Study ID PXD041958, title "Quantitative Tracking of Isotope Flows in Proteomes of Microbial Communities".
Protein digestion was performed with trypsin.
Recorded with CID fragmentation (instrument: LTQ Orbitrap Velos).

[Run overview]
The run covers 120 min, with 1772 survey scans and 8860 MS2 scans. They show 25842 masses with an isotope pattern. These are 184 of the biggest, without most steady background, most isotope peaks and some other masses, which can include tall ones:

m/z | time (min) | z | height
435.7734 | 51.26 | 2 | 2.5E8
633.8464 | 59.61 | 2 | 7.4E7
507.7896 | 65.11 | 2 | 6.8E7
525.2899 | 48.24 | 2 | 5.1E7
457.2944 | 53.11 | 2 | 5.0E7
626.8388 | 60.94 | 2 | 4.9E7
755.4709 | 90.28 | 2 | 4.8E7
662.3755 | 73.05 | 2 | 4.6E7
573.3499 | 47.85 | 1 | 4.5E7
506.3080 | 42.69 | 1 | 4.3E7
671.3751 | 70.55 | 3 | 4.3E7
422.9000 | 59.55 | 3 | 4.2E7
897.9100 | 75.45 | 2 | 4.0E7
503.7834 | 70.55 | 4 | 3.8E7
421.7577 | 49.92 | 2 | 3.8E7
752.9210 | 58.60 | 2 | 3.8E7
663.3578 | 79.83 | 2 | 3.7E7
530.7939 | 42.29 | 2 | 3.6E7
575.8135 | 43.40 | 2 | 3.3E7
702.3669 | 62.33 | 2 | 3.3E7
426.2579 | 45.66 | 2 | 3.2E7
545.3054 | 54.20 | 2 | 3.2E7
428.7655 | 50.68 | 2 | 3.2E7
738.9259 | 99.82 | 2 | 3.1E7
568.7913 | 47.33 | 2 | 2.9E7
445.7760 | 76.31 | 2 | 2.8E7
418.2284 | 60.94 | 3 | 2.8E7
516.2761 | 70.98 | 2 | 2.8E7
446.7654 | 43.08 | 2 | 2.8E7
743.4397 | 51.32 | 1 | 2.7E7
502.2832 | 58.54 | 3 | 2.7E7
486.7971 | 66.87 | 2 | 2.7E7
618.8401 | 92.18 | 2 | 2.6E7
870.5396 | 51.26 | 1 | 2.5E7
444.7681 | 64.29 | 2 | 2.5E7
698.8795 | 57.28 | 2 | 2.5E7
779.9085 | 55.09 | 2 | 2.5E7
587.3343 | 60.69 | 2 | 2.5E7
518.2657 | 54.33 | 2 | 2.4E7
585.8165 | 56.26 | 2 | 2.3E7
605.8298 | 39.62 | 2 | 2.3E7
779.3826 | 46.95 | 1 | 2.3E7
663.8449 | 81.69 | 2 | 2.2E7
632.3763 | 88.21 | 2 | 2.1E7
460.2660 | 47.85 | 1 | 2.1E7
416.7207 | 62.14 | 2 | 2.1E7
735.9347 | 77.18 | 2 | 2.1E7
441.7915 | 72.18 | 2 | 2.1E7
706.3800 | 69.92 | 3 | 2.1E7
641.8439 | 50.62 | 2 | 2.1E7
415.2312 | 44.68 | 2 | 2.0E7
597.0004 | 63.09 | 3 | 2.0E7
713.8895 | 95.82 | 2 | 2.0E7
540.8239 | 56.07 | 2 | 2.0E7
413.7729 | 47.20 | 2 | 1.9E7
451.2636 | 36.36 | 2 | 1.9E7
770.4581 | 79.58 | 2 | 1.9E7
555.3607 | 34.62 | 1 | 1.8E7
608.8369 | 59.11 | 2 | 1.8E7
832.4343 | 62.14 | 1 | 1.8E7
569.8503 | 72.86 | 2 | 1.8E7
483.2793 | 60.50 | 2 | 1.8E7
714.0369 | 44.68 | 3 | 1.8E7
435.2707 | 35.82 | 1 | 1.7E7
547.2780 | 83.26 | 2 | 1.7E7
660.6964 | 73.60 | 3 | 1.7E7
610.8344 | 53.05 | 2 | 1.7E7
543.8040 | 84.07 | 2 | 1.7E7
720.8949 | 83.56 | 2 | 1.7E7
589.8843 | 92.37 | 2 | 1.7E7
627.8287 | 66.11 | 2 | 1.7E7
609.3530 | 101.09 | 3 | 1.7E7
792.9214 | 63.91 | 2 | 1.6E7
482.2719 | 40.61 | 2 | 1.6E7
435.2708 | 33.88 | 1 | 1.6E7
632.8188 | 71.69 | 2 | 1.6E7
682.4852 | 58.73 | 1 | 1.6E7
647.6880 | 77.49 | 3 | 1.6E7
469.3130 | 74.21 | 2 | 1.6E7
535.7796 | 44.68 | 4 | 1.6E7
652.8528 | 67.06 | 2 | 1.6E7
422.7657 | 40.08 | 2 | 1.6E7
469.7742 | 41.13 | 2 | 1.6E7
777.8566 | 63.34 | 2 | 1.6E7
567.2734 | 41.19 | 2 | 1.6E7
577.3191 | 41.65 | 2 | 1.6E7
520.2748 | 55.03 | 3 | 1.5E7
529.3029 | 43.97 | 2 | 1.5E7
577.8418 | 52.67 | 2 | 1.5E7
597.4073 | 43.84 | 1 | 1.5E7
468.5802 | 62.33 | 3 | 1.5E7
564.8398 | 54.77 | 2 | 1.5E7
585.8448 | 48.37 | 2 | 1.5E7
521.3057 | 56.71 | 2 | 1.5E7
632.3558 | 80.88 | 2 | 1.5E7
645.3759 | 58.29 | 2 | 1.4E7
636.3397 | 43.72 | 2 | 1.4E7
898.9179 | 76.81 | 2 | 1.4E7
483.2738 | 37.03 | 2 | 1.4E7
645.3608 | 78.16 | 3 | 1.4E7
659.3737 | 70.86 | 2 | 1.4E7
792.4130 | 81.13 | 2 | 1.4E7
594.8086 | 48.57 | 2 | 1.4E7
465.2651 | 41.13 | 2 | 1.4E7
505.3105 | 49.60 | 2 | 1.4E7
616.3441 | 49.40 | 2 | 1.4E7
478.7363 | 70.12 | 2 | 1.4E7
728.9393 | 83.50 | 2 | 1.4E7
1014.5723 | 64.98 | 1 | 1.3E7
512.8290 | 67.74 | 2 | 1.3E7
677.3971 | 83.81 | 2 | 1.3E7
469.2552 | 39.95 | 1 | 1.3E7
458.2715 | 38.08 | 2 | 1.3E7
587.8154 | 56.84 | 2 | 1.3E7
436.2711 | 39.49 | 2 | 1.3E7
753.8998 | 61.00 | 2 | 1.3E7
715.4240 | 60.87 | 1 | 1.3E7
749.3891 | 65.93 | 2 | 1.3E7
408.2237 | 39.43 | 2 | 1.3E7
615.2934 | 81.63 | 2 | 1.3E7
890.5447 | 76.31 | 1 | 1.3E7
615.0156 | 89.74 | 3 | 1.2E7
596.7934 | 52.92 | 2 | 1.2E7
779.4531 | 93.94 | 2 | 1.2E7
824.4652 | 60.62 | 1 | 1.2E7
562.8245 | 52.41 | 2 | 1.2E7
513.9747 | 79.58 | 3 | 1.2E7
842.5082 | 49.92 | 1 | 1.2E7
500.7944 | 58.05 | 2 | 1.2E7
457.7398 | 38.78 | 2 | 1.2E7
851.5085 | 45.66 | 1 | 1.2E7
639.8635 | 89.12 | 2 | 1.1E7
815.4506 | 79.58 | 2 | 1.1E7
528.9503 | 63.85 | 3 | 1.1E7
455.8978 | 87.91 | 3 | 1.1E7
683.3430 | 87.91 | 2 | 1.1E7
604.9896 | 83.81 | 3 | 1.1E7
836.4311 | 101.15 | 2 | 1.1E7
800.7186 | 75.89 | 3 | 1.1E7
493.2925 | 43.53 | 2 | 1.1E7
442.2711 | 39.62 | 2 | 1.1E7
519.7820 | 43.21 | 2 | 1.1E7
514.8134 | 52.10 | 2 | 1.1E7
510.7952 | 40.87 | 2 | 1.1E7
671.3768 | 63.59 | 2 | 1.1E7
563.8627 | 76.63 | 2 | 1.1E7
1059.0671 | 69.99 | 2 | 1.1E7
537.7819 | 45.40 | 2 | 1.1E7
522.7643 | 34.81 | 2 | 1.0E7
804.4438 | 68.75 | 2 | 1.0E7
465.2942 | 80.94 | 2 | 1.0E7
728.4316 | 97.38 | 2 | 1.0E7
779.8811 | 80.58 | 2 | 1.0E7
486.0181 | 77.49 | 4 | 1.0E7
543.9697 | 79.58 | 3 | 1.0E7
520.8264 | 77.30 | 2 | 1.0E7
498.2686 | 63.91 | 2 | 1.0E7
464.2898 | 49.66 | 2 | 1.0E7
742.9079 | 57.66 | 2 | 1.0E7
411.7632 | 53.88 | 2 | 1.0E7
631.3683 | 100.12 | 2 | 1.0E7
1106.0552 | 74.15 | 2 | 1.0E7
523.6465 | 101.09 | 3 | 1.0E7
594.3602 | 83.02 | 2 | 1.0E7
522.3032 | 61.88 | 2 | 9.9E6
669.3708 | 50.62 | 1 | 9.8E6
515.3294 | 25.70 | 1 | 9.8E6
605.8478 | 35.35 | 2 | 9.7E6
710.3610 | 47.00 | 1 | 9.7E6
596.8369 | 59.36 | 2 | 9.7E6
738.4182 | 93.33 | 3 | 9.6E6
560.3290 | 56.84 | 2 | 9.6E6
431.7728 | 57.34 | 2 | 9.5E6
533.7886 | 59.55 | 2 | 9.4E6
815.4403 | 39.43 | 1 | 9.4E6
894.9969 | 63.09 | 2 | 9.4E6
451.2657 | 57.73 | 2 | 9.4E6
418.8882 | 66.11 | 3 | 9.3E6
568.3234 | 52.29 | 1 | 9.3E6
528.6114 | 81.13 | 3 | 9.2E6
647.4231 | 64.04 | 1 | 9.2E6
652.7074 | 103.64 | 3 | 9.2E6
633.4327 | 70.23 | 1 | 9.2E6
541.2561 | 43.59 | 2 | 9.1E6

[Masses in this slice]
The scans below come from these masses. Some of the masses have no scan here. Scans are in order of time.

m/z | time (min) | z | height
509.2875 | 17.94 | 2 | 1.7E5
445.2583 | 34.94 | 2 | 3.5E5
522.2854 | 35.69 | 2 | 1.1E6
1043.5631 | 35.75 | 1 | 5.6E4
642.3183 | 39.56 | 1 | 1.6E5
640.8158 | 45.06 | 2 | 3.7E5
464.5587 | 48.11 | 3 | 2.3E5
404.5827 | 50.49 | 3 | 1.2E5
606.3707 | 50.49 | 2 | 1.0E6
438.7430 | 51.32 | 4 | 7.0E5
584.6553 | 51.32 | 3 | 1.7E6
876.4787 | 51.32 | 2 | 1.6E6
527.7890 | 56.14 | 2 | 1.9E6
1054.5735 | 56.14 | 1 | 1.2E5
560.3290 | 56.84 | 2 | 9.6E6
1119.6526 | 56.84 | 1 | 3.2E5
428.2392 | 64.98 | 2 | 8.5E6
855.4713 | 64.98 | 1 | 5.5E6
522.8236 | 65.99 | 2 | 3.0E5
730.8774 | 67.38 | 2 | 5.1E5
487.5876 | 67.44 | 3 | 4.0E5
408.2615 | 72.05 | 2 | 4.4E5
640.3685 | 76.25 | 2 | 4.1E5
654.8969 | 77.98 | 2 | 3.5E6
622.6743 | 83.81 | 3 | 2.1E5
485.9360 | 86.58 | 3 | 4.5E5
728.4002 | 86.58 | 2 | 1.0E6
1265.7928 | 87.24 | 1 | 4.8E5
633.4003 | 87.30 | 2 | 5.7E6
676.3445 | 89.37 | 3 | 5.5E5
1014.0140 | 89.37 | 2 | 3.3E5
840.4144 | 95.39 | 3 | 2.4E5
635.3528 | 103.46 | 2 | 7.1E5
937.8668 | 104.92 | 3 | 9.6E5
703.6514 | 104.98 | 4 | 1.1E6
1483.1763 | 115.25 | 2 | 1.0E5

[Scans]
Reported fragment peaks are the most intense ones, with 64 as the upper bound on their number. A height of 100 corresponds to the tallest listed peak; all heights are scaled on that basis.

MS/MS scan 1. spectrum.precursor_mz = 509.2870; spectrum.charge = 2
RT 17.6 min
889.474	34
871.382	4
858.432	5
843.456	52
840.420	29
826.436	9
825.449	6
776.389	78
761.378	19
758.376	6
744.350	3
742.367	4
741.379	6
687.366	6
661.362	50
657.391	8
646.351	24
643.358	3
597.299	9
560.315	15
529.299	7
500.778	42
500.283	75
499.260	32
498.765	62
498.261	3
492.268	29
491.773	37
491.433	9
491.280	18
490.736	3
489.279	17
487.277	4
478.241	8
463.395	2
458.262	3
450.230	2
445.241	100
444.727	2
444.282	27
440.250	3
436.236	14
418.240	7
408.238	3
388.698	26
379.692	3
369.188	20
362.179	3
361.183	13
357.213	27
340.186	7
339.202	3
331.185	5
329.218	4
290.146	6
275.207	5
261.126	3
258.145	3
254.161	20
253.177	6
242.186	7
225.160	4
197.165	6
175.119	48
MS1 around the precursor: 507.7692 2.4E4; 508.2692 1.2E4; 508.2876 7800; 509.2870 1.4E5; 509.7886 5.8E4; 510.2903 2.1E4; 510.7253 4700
Annotation:
175.119: y1
290.146: y2
361.183: y3
489.279: y4
560.315: y5
661.362: y6
331.185: y6^2
776.389: y7
388.698: y7^2
889.474: y8
445.241: y8^2
242.186: b2
357.213: b3
458.262: b4
529.299: b5
657.391: b6
843.456: b8
643.358: y6-H2O
758.376: y7-H2O
379.692: y7-H2O^2
436.236: y8-H2O^2
225.160: b2-NH3
339.202: b3-H2O
340.186: b3-NH3
440.250: b4-H2O
825.449: b8-H2O
826.436: b8-NH3
329.218: a3
500.283: parent-H2O^2
500.778: parent-NH3^2
Ranking:
1. KIDTAKADR: 99%

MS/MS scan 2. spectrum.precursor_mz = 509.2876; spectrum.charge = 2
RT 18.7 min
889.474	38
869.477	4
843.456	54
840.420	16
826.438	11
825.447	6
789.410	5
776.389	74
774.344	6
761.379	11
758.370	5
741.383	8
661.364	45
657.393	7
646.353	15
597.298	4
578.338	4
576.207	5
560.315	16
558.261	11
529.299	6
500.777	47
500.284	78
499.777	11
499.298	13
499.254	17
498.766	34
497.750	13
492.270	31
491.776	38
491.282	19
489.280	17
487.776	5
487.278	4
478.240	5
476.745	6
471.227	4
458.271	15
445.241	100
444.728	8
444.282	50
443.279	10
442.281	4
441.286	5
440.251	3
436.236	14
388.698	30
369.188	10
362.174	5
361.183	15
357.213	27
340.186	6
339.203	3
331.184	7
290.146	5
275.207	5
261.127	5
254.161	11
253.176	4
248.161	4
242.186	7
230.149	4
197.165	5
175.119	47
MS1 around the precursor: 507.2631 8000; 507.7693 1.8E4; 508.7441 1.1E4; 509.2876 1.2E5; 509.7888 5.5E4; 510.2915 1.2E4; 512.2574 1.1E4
Same precursor as scan 1. Recurring here: that scan's y4, y5, y6, y6^2, y7, y7^2, y8 and y8^2.
Annotation:
175.119: y1
290.146: y2
361.183: y3
489.280: y4
560.315: y5
661.364: y6
331.184: y6^2
776.389: y7
388.698: y7^2
889.474: y8
445.241: y8^2
242.186: b2
357.213: b3
529.299: b5
657.393: b6
843.456: b8
436.236: y8-H2O^2
339.203: b3-H2O
340.186: b3-NH3
440.251: b4-H2O
825.447: b8-H2O
826.438: b8-NH3
500.284: parent-H2O^2
500.777: parent-NH3^2
Ranking:
1. KIDTAKADR: 99%

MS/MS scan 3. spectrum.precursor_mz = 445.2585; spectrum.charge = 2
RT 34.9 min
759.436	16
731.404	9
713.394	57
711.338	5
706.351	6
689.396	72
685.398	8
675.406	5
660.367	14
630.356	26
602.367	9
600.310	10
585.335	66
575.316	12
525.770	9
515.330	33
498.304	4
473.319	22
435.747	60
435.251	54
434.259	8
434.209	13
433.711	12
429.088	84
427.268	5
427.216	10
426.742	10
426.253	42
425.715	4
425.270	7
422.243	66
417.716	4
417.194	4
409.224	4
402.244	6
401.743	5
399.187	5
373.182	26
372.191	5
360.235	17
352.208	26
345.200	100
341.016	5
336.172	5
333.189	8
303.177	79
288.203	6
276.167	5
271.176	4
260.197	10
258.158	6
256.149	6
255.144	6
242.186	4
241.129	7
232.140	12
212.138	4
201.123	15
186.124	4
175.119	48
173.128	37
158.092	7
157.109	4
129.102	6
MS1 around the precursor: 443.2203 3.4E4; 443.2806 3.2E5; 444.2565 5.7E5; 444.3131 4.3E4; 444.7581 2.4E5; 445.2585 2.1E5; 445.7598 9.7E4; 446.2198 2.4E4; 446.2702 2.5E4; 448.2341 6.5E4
Annotation:
175.119: y1
232.140: y2
360.235: y3
473.319: y4
602.367: y5
689.396: y6
345.200: y6^2
401.743: y7^2
201.123: b2
417.194: b4
157.109: y1-H2O
158.092: y1-NH3
585.335: y5-NH3
399.187: b4-H2O
173.128: a2
Ranking:
1. SISELKGR: 98%

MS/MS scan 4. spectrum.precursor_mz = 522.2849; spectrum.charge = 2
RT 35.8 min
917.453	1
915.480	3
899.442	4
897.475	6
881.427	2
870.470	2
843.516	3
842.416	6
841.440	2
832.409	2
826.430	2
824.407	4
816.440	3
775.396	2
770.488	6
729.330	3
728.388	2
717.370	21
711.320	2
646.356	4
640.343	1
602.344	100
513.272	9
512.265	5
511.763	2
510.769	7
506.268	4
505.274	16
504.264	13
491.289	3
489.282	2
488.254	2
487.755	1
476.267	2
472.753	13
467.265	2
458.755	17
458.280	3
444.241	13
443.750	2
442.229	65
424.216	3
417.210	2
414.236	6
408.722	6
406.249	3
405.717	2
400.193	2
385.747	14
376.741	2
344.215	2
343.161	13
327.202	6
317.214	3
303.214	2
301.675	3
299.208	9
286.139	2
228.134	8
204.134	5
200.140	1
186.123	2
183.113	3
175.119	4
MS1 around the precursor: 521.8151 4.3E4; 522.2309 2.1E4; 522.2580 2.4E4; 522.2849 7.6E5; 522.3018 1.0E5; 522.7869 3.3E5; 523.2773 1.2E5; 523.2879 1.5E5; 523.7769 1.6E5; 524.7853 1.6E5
Annotation:
303.214: y2
602.344: y5
301.675: y5^2
717.370: y6
816.440: y7
408.722: y7^2
444.241: y8^2
472.753: y9^2
228.134: b3
327.202: b4
442.229: b5
424.216: b5-H2O
200.140: a3
299.208: a4
414.236: a5
286.139: int(AVD)
343.161: int(GAVD)
Ranking:
1. VGAVDPAMRK: 95%

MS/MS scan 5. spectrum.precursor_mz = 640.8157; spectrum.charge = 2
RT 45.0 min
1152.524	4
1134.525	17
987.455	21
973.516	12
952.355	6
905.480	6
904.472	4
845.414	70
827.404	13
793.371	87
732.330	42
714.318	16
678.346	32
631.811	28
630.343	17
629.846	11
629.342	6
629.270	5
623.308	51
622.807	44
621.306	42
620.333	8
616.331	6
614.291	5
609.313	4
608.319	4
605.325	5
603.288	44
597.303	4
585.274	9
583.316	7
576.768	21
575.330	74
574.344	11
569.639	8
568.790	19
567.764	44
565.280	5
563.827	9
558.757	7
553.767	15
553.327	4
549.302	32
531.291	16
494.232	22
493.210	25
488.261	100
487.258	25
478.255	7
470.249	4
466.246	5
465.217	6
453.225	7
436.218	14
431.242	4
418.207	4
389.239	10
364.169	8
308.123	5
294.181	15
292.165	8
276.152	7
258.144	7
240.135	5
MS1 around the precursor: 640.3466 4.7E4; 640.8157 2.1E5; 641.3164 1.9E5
Annotation:
294.181: y2
431.242: y3
488.261: y4
603.288: y5
732.330: y6
845.414: y7
973.516: y8
487.258: y8^2
568.790: y9^2
597.303: y10^2
308.123: b3
436.218: b4
549.302: b5
678.346: b6
793.371: b7
987.455: b9
494.232: b9^2
1134.525: b10
567.764: b10^2
470.249: y4-H2O
714.318: y6-H2O
827.404: y7-H2O
478.255: y8-H2O^2
418.207: b4-H2O
531.291: b5-H2O
558.757: b10-H2O^2
631.811: parent-H2O^2
292.165: int(YK)
Ranking:
1. SGYKLEN[Deamidated]GHFK: 99%

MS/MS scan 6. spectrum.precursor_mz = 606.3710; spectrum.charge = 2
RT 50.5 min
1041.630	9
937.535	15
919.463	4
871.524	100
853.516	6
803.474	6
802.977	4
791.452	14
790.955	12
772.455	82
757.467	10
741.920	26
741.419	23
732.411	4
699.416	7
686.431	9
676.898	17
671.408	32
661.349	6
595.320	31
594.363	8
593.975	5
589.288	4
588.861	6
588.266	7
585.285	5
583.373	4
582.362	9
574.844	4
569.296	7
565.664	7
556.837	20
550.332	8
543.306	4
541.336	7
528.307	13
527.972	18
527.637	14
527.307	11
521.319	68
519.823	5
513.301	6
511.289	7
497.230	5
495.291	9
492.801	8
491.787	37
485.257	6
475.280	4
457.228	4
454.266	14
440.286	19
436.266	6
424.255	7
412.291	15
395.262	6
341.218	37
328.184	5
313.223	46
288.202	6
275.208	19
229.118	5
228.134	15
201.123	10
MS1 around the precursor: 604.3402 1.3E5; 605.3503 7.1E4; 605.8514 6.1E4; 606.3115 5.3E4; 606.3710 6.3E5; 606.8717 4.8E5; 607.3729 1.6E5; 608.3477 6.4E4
Annotation:
275.208: y2
671.408: y6
772.455: y7
871.524: y8
436.266: y8^2
1041.630: y10
521.319: y10^2
556.837: y11^2
228.134: b3
341.218: b4
440.286: b5
541.336: b6
937.535: b10
853.516: y8-H2O
594.363: b7-H2O
313.223: a4
412.291: a5
201.123: int(VT)
229.118: int(LN[Deamidated])
454.266: int(PLN[Deamidated]K)
Ranking:
1. VAGIVTAPLN[Deamidated]KK: 98%

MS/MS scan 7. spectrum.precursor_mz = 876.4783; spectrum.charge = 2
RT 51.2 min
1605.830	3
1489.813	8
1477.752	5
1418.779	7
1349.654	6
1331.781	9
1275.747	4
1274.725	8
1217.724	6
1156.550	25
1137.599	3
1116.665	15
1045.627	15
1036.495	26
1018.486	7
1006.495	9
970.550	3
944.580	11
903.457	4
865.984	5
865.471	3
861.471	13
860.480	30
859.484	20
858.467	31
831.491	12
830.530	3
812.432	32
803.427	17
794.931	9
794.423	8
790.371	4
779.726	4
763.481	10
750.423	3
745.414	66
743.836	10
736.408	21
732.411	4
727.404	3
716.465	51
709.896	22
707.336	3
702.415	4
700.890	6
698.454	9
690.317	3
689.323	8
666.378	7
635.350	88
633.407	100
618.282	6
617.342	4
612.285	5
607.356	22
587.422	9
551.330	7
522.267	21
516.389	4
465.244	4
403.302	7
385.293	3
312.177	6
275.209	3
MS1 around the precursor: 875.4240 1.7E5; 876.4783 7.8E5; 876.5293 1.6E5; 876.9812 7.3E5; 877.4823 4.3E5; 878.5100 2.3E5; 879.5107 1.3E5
Annotation:
275.209: y2
403.302: y3
516.389: y4
587.422: y5
716.465: y6
831.491: y7
944.580: y8
1045.627: y9
1116.665: y10
1217.724: y11
1274.725: y12
666.378: y13^2
1418.779: y14
709.896: y14^2
1489.813: y15
745.414: y15^2
707.336: b8
1036.495: b11
1349.654: b14
1477.752: b15
1605.830: b16
803.427: b16^2
385.293: y3-H2O
698.454: y6-H2O
700.890: y14-H2O^2
736.408: y15-H2O^2
618.282: b7-H2O
689.323: b8-H2O
790.371: b9-H2O
903.457: b10-H2O
1018.486: b11-H2O
794.423: b16-H2O^2
794.931: b16-H2O^2 13C
Ranking:
1. YVASGGTATLDEAIKKK: 99%

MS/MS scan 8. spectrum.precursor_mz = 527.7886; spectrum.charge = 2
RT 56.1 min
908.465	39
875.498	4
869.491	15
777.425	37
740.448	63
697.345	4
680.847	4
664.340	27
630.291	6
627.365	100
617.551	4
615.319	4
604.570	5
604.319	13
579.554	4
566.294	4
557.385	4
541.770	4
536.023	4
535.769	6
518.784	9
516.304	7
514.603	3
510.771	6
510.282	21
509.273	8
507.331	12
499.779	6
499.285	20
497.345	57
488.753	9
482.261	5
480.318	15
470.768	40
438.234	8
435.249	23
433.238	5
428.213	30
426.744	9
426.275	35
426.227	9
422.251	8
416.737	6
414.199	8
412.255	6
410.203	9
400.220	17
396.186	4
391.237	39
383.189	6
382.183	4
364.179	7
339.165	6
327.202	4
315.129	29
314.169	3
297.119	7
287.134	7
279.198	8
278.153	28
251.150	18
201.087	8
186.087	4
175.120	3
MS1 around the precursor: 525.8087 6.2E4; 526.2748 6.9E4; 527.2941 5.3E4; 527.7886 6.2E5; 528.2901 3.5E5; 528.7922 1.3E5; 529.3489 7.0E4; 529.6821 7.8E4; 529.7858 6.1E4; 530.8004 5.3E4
Annotation:
278.153: y2
391.237: y3
627.365: y5
740.448: y6
869.491: y7
435.249: y7^2
470.768: y8^2
186.087: b3
315.129: b4
428.213: b5
664.340: b7
777.425: b8
908.465: b9
510.282: y4-H2O
297.119: b4-H2O
410.203: b5-H2O
509.273: b6-H2O
287.134: a4
400.220: a5
518.784: parent-H2O^2
201.087: int(AE)
251.150: int(HL)
314.169: int(AEI)
Ranking:
1. GGAEIVHLMK: 99%

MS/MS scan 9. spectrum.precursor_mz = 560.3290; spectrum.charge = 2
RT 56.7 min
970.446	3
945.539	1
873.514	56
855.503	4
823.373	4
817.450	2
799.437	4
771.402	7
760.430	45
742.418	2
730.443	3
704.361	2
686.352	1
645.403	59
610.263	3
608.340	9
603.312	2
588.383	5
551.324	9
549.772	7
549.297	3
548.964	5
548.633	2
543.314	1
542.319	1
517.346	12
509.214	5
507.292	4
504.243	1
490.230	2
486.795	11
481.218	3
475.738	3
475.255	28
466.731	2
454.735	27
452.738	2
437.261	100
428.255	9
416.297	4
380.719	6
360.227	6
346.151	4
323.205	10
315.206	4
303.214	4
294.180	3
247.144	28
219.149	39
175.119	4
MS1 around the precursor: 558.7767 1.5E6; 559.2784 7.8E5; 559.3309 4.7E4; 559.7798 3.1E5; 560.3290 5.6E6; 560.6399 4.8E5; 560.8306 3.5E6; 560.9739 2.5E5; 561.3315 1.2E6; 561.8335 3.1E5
Annotation:
175.119: y1
303.214: y2
416.297: y3
517.346: y4
588.383: y5
645.403: y6
323.205: y6^2
760.430: y7
380.719: y7^2
873.514: y8
437.261: y8^2
486.795: y9^2
247.144: b2
360.227: b3
475.255: b4
603.312: b6
704.361: b7
817.450: b8
945.539: b9
742.418: y7-H2O
855.503: y8-H2O
428.255: y8-H2O^2
686.352: b7-H2O
799.437: b8-H2O
219.149: a2
551.324: parent-H2O^2
Ranking:
1. FVIDGATIKR: 99%

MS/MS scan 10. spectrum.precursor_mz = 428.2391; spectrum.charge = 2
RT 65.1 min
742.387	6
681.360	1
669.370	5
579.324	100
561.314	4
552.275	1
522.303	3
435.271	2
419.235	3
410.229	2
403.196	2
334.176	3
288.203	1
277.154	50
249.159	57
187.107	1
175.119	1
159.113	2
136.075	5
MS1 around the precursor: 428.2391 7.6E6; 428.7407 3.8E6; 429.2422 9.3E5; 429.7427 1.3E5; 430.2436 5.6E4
Annotation:
175.119: y1
288.203: y2
435.271: y3
522.303: y4
579.324: y5
742.387: y6
277.154: b2
334.176: b3
681.360: b6
561.314: y5-H2O
403.196: b4-H2O
249.159: a2
419.235: parent-H2O^2
136.075: Imm-Y
Ranking:
1. LYGSFLR: 95%

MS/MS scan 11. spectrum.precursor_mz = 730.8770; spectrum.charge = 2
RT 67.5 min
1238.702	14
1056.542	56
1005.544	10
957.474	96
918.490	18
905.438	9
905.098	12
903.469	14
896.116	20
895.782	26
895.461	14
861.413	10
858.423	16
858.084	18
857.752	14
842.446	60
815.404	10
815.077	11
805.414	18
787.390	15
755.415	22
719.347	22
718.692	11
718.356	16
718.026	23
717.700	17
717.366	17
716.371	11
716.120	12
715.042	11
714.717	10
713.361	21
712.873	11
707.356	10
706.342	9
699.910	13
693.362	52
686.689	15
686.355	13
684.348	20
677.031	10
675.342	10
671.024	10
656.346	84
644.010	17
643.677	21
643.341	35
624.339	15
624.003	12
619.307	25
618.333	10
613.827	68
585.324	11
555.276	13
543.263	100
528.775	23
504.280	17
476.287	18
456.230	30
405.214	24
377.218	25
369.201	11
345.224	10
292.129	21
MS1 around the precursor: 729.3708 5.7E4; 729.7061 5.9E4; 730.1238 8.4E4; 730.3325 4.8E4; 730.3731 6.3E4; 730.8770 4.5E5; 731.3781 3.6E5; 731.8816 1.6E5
Annotation:
369.201: y3
456.230: y4
543.263: y5
656.346: y6
755.415: y7
842.446: y8
957.474: y9
1056.542: y10
528.775: y10^2
613.827: y12^2
292.129: b3
405.214: b4
504.280: b5
619.307: b6
706.342: b7
805.414: b8
918.490: b9
693.362: b13^2
686.355: y13-H2O^2
787.390: b8-H2O
377.218: a4
476.287: a5
Ranking:
1. AYGLVDSVISSHRG: 99%

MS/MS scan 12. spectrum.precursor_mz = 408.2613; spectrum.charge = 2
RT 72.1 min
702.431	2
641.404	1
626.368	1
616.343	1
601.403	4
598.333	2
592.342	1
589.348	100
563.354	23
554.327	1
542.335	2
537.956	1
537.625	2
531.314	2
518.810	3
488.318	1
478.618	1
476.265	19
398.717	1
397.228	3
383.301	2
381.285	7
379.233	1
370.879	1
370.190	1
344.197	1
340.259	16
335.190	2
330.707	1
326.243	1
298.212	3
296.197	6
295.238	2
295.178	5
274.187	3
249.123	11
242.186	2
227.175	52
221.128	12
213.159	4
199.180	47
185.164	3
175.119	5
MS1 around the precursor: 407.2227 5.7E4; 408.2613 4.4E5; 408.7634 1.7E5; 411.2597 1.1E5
Annotation:
175.119: y1
274.187: y2
476.265: y4
589.348: y5
295.178: y5^2
702.431: y6
227.175: b2
340.259: b3
542.335: b5
641.404: b6
199.180: a2
298.212: int(LLA)
Ranking:
1. LLLAMVR: 65%

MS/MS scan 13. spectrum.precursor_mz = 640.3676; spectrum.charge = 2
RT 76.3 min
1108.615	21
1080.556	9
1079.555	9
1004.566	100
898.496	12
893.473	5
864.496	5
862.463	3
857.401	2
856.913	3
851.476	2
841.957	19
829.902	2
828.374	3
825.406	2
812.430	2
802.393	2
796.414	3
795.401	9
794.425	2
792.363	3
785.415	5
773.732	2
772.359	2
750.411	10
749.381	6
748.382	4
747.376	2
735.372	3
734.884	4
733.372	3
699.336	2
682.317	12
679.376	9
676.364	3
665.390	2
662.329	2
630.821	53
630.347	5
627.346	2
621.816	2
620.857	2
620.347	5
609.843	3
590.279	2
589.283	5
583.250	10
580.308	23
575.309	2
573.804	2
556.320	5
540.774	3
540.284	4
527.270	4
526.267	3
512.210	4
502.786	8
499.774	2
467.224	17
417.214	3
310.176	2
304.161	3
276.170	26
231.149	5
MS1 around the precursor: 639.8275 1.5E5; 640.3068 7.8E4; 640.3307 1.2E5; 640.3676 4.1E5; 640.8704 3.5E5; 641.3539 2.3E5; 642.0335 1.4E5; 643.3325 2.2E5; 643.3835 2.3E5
Annotation:
310.176: y2
665.390: y5
794.425: y6
1004.566: y8
502.786: y8^2
276.170: b2
Ranking:
1. FKPLEEILYK: 35%

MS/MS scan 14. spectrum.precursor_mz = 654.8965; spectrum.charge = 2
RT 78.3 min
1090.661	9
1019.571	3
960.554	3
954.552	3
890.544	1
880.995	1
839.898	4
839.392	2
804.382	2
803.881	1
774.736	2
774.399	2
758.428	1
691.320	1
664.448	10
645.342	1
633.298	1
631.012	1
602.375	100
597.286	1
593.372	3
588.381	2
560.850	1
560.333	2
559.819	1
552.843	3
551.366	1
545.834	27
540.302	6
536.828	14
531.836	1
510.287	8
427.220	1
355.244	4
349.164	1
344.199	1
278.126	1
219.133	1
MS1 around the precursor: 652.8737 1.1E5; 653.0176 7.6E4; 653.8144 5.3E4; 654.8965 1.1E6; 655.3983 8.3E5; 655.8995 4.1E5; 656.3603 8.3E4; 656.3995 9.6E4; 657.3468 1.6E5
Annotation:
219.133: y2
645.342: y6
758.428: y7
954.552: y9
355.244: b3
551.366: b5
664.448: b6
890.544: b8
1090.661: b10
545.834: b10^2
602.375: b11^2
960.554: b9-NH3
536.828: b10-H2O^2
593.372: b11-H2O^2
427.220: int(LPES)
540.302: int(PESLI)
Ranking:
1. VVRPVLPESLIS: 99%

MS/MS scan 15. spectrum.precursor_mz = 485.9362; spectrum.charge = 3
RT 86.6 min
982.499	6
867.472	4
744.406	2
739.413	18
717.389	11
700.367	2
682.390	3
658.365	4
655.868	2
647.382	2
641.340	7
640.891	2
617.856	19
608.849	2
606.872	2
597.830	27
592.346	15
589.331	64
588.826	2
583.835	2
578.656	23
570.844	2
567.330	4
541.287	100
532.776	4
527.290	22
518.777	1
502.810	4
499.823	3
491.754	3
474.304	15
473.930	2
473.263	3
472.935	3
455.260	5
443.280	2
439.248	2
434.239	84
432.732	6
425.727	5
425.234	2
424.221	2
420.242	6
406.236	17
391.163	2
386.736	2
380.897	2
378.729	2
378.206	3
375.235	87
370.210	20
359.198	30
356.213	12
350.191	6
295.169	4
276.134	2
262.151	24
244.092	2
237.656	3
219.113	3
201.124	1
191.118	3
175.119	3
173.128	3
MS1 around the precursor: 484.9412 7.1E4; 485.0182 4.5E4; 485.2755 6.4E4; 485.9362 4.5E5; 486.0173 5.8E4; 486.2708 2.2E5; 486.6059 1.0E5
Annotation:
175.119: y1
262.151: y2
375.235: y3
474.304: y4
237.656: y4^2
589.331: y5
295.169: y5^2
717.389: y6
359.198: y6^2
432.732: y7^2
592.346: b5
739.413: b6
370.210: b6^2
867.472: b7
434.239: b7^2
982.499: b8
491.754: b8^2
541.287: b9^2
597.830: b10^2
641.340: b11^2
700.367: y6-NH3
350.191: y6-H2O^2
424.221: y7-NH3^2
425.234: b7-H2O^2
425.727: b7-NH3^2
532.776: b9-NH3^2
588.826: b10-H2O^2
173.128: int(LS-CO)
201.124: int(LS)
244.092: int(QD)
276.134: int(FQ)
391.163: int(FQD)
Ranking:
1. VHLELFQDVLSR: 99%

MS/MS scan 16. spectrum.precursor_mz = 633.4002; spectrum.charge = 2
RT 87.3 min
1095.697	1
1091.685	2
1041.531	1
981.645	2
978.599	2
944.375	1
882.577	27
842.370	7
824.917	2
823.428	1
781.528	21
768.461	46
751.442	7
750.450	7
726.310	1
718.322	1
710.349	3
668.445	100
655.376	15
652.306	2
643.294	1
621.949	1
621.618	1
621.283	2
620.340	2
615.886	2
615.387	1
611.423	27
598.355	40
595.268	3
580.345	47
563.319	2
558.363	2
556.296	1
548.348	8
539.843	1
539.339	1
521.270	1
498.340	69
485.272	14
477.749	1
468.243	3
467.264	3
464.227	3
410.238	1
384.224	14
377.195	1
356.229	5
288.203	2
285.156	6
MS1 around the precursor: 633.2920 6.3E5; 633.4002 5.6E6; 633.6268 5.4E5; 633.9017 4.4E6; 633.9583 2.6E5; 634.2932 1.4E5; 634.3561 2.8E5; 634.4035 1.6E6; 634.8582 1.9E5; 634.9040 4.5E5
Annotation:
288.203: y2
498.340: y4
611.423: y5
668.445: y6
781.528: y7
882.577: y8
981.645: y9
1095.697: y10
548.348: y10^2
285.156: b3
384.224: b4
485.272: b5
598.355: b6
655.376: b7
768.461: b8
978.599: b10
1091.685: b11
539.339: y10-H2O^2
467.264: b5-H2O
468.243: b5-NH3
580.345: b6-H2O
750.450: b8-H2O
751.442: b8-NH3
356.229: a4
539.843: y10-H2O^2 13C
Ranking:
1. AVNVTIGLPILR: 99%

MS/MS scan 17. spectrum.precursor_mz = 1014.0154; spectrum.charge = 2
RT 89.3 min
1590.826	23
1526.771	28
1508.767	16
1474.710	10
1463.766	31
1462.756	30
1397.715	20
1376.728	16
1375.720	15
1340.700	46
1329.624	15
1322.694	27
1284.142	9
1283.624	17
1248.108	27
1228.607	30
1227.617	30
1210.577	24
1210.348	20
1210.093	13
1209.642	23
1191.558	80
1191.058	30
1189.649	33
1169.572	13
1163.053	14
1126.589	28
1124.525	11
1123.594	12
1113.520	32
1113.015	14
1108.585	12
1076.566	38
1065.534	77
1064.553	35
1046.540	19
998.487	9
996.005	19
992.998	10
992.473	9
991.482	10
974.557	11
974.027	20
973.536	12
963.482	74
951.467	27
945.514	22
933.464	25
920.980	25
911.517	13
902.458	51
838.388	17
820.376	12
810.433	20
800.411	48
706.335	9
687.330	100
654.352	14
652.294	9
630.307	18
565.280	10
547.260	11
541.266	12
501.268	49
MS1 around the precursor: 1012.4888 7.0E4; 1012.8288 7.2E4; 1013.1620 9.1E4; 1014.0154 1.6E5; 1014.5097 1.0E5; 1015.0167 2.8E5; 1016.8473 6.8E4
Annotation:
501.268: y5
630.307: y6
687.330: y7
800.411: y8
963.482: y9
1076.566: y10
1189.649: y11
1375.720: y12
1462.756: y13
1590.826: y14
920.980: y16^2
565.280: b5
652.294: b6
838.388: b7
951.467: b8
1064.553: b9
1227.617: b10
1340.700: b11
1397.715: b12
1526.771: b13
547.260: b5-H2O
820.376: b7-H2O
933.464: b8-H2O
1046.540: b9-H2O
1210.577: b10-NH3
1322.694: b11-H2O
1508.767: b13-H2O
1376.728: y12 13C
1463.766: y13 13C
Ranking:
1. EGHIQSWLLYIGEPDAAK: 99%

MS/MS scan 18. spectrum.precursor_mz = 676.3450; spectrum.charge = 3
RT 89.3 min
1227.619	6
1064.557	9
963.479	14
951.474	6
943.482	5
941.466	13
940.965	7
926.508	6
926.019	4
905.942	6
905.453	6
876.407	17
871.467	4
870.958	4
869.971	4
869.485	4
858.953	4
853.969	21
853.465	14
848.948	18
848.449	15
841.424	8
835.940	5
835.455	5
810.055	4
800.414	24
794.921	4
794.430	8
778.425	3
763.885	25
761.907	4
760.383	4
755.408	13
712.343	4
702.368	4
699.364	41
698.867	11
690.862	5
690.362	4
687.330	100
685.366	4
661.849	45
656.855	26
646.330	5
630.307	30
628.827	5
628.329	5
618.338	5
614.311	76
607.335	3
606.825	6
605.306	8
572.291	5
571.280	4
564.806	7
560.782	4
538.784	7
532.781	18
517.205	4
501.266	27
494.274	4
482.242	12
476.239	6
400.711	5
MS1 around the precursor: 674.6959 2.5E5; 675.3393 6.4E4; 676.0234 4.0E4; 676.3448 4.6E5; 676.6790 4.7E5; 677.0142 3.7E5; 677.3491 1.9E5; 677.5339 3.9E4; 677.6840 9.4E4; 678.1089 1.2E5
The same neutral mass as scan 17, at another charge and at about the same time. Shared peaks include scan 17's b8, b9, b10, y5, y6, y7, y8 and y9.
Annotation:
501.266: y5
630.307: y6
687.330: y7
800.414: y8
400.711: y8^2
963.479: y9
482.242: y9^2
538.784: y10^2
951.474: b8
476.239: b8^2
1064.557: b9
532.781: b9^2
1227.619: b10
614.311: b10^2
699.364: b12^2
763.885: b13^2
905.453: b16^2
940.965: b17^2
605.306: b10-H2O^2
661.849: b11-H2O^2
690.362: b12-H2O^2
690.862: b12-H2O^2 13C
941.466: b17^2 13C
Ranking:
1. EGHIQSWLLYIGEPDAAK: 90%

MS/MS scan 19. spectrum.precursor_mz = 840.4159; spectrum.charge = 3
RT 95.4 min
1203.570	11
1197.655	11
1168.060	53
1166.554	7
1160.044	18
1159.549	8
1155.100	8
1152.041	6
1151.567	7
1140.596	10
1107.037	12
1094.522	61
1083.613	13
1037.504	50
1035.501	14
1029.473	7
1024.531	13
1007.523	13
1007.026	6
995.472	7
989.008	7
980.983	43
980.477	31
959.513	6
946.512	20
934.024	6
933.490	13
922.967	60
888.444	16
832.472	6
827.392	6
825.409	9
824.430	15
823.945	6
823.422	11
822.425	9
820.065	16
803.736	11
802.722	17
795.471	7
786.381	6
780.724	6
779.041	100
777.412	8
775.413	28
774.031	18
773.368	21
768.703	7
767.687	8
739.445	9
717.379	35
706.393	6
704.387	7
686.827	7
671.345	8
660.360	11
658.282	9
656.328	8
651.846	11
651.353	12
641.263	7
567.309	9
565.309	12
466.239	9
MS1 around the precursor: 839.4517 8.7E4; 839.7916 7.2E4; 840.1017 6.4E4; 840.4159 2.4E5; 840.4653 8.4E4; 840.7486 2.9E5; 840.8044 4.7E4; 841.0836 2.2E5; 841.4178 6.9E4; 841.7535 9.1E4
Annotation:
704.387: y7
686.827: y12^2
922.967: y16^2
980.477: y17^2
1037.504: y18^2
1094.522: y19^2
1168.060: y20^2
779.041: y20^3
1203.570: y21^2
802.722: y21^3
1159.549: y20-NH3^2
658.282: b6-NH3
1035.501: b18-H2O^2
980.983: y17^2 13C
1160.044: y20-NH3^2 13C
Ranking:
1. IAFNNDYPLVMEFNFSGKDGIK: 90%

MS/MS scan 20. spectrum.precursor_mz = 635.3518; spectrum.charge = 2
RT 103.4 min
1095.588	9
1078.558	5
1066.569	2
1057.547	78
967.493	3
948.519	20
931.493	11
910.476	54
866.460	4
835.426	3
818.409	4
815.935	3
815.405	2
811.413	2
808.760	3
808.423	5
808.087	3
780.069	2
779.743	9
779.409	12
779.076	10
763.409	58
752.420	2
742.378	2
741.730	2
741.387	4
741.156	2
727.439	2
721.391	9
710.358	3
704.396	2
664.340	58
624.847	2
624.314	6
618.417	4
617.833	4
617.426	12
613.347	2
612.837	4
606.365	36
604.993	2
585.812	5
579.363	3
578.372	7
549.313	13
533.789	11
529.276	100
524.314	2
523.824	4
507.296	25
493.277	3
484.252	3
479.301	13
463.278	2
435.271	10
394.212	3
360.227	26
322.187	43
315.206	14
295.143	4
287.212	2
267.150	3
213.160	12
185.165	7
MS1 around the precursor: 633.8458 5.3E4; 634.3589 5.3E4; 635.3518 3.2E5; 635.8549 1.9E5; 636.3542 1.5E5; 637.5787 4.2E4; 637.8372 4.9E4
Annotation:
322.187: y2
435.271: y3
549.313: y4
664.340: y5
763.409: y6
910.476: y7
1057.547: y8
529.276: y8^2
585.812: y9^2
213.160: b2
360.227: b3
507.296: b4
606.365: b5
721.391: b6
835.426: b7
948.519: b8
1095.588: b9
818.409: b7-NH3
931.493: b8-NH3
1078.558: b9-NH3
185.165: a2
479.301: a4
578.372: a5
267.150: int(FF-CO)
295.143: int(FF)
394.212: int(FFV)
Ranking:
1. VLFFVDNIFR: 99%

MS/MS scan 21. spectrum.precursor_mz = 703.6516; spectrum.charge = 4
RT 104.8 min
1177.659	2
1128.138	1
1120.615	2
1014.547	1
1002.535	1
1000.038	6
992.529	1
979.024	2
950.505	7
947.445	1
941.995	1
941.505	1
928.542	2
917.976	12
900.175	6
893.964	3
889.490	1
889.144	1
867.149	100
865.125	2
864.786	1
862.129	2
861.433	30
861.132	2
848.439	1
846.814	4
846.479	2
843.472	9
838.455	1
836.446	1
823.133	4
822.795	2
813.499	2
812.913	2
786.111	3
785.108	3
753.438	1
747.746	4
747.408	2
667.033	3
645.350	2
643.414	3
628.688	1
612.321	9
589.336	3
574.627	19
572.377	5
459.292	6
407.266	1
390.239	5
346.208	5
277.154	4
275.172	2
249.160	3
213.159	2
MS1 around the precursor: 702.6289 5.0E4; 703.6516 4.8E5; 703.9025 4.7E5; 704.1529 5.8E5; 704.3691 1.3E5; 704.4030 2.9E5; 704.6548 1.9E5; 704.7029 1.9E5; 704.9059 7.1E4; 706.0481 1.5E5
Annotation:
275.172: y3
346.208: y4
459.292: y5
572.377: y6
643.414: y7
407.266: y9^2
928.542: y10
786.111: y23^3
843.472: y25^3
867.149: y26^3
900.175: y27^3
213.159: b2
628.688: b18^3
1000.038: b19^2
667.033: b19^3
1120.615: b22^2
747.408: b22^3
785.108: b23^3
822.795: b24^3
846.479: b25^3
747.746: b22^3 13C
823.133: b24^3 13C
846.814: b25^3 13C
Ranking:
1. IVAGDVPEGLKDKTIFSLDLGALLAGAK: 90%

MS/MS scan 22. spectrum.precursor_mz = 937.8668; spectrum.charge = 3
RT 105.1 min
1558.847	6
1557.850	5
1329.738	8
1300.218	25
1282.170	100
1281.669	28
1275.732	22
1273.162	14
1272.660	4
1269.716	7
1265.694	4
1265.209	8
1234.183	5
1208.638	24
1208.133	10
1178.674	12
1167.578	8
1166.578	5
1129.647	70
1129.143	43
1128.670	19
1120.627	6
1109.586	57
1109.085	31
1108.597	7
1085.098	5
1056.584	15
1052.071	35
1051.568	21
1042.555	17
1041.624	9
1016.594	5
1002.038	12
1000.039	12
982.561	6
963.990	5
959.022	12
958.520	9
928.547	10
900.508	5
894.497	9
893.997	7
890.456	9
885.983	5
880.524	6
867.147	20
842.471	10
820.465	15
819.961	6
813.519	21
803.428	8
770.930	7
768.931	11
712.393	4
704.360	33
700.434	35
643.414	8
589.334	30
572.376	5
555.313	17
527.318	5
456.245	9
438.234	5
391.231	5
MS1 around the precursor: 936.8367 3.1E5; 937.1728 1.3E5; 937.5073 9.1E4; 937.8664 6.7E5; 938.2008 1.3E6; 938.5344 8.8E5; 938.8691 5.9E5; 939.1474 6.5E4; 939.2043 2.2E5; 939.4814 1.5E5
Same neutral mass as scan 21, in a different charge state and at about the same time. Shared peaks include scan 21's b19^2, y6, y7, y10 and y26^3.
Annotation:
572.376: y6
643.414: y7
700.434: y8
813.519: y9
928.547: y10
1041.624: y11
1128.670: y12
1275.732: y13
1129.143: y22^2
1178.674: y23^2
1300.218: y26^2
867.147: y26^3
456.245: b5
555.313: b6
712.393: b14^2
768.931: b15^2
842.471: b16^2
885.983: b17^2
1000.039: b19^2
1056.584: b20^2
1085.098: b21^2
438.234: b5-H2O
527.318: a6
1129.647: y22^2 13C
Ranking:
1. IVAGDVPEGLKDKTIFSLDLGALLAGAK: 90%

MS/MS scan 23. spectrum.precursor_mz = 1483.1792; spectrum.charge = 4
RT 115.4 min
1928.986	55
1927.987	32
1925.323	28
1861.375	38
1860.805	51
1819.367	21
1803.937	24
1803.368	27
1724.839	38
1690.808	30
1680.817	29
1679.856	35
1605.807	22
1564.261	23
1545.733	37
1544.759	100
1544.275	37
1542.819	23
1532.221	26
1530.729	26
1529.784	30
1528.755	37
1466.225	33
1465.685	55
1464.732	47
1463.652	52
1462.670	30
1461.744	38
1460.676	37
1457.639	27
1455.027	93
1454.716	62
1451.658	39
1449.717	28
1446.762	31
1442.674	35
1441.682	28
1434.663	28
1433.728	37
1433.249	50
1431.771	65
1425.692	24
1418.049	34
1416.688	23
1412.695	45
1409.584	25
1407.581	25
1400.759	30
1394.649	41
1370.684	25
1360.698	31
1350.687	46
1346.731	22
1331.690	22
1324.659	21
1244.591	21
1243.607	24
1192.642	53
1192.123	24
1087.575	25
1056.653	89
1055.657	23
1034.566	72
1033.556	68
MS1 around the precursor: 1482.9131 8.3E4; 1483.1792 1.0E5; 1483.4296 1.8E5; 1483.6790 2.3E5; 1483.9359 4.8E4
Annotation: no assignments
Ranking: no reliable match

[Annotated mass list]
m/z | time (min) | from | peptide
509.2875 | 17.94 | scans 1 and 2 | KIDTAKADR
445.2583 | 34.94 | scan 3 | SISELKGR
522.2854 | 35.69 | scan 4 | VGAVDPAMRK
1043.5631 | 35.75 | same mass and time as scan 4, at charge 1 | VGAVDPAMRK
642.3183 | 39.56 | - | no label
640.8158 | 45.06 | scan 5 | SGYKLEN[Deamidated]GHFK
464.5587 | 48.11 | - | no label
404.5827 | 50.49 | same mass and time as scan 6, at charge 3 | VAGIVTAPLN[Deamidated]KK
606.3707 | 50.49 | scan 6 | VAGIVTAPLN[Deamidated]KK
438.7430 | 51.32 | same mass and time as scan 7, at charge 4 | YVASGGTATLDEAIKKK
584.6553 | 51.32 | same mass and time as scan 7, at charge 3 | YVASGGTATLDEAIKKK
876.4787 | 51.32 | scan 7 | YVASGGTATLDEAIKKK
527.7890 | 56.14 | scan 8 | GGAEIVHLMK
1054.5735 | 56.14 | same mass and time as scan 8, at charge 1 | GGAEIVHLMK
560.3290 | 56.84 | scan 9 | FVIDGATIKR
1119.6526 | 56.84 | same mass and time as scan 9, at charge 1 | FVIDGATIKR
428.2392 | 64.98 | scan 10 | LYGSFLR
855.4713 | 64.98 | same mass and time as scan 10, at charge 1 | LYGSFLR
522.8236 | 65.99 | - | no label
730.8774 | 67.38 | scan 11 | AYGLVDSVISSHRG
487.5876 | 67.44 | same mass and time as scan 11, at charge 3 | AYGLVDSVISSHRG
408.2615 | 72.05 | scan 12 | LLLAMVR (uncertain)
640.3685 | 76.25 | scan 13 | FKPLEEILYK (only a guess)
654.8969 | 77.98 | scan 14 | VVRPVLPESLIS
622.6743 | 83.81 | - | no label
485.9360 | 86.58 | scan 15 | VHLELFQDVLSR
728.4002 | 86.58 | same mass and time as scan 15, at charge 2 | VHLELFQDVLSR
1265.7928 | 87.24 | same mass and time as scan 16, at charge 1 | AVNVTIGLPILR
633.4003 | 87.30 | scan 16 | AVNVTIGLPILR
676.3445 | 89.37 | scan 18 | EGHIQSWLLYIGEPDAAK
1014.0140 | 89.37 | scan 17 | EGHIQSWLLYIGEPDAAK
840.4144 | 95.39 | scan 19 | IAFNNDYPLVMEFNFSGKDGIK
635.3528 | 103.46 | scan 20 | VLFFVDNIFR
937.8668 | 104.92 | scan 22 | IVAGDVPEGLKDKTIFSLDLGALLAGAK
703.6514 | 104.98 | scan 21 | IVAGDVPEGLKDKTIFSLDLGALLAGAK
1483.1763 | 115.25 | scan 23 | no label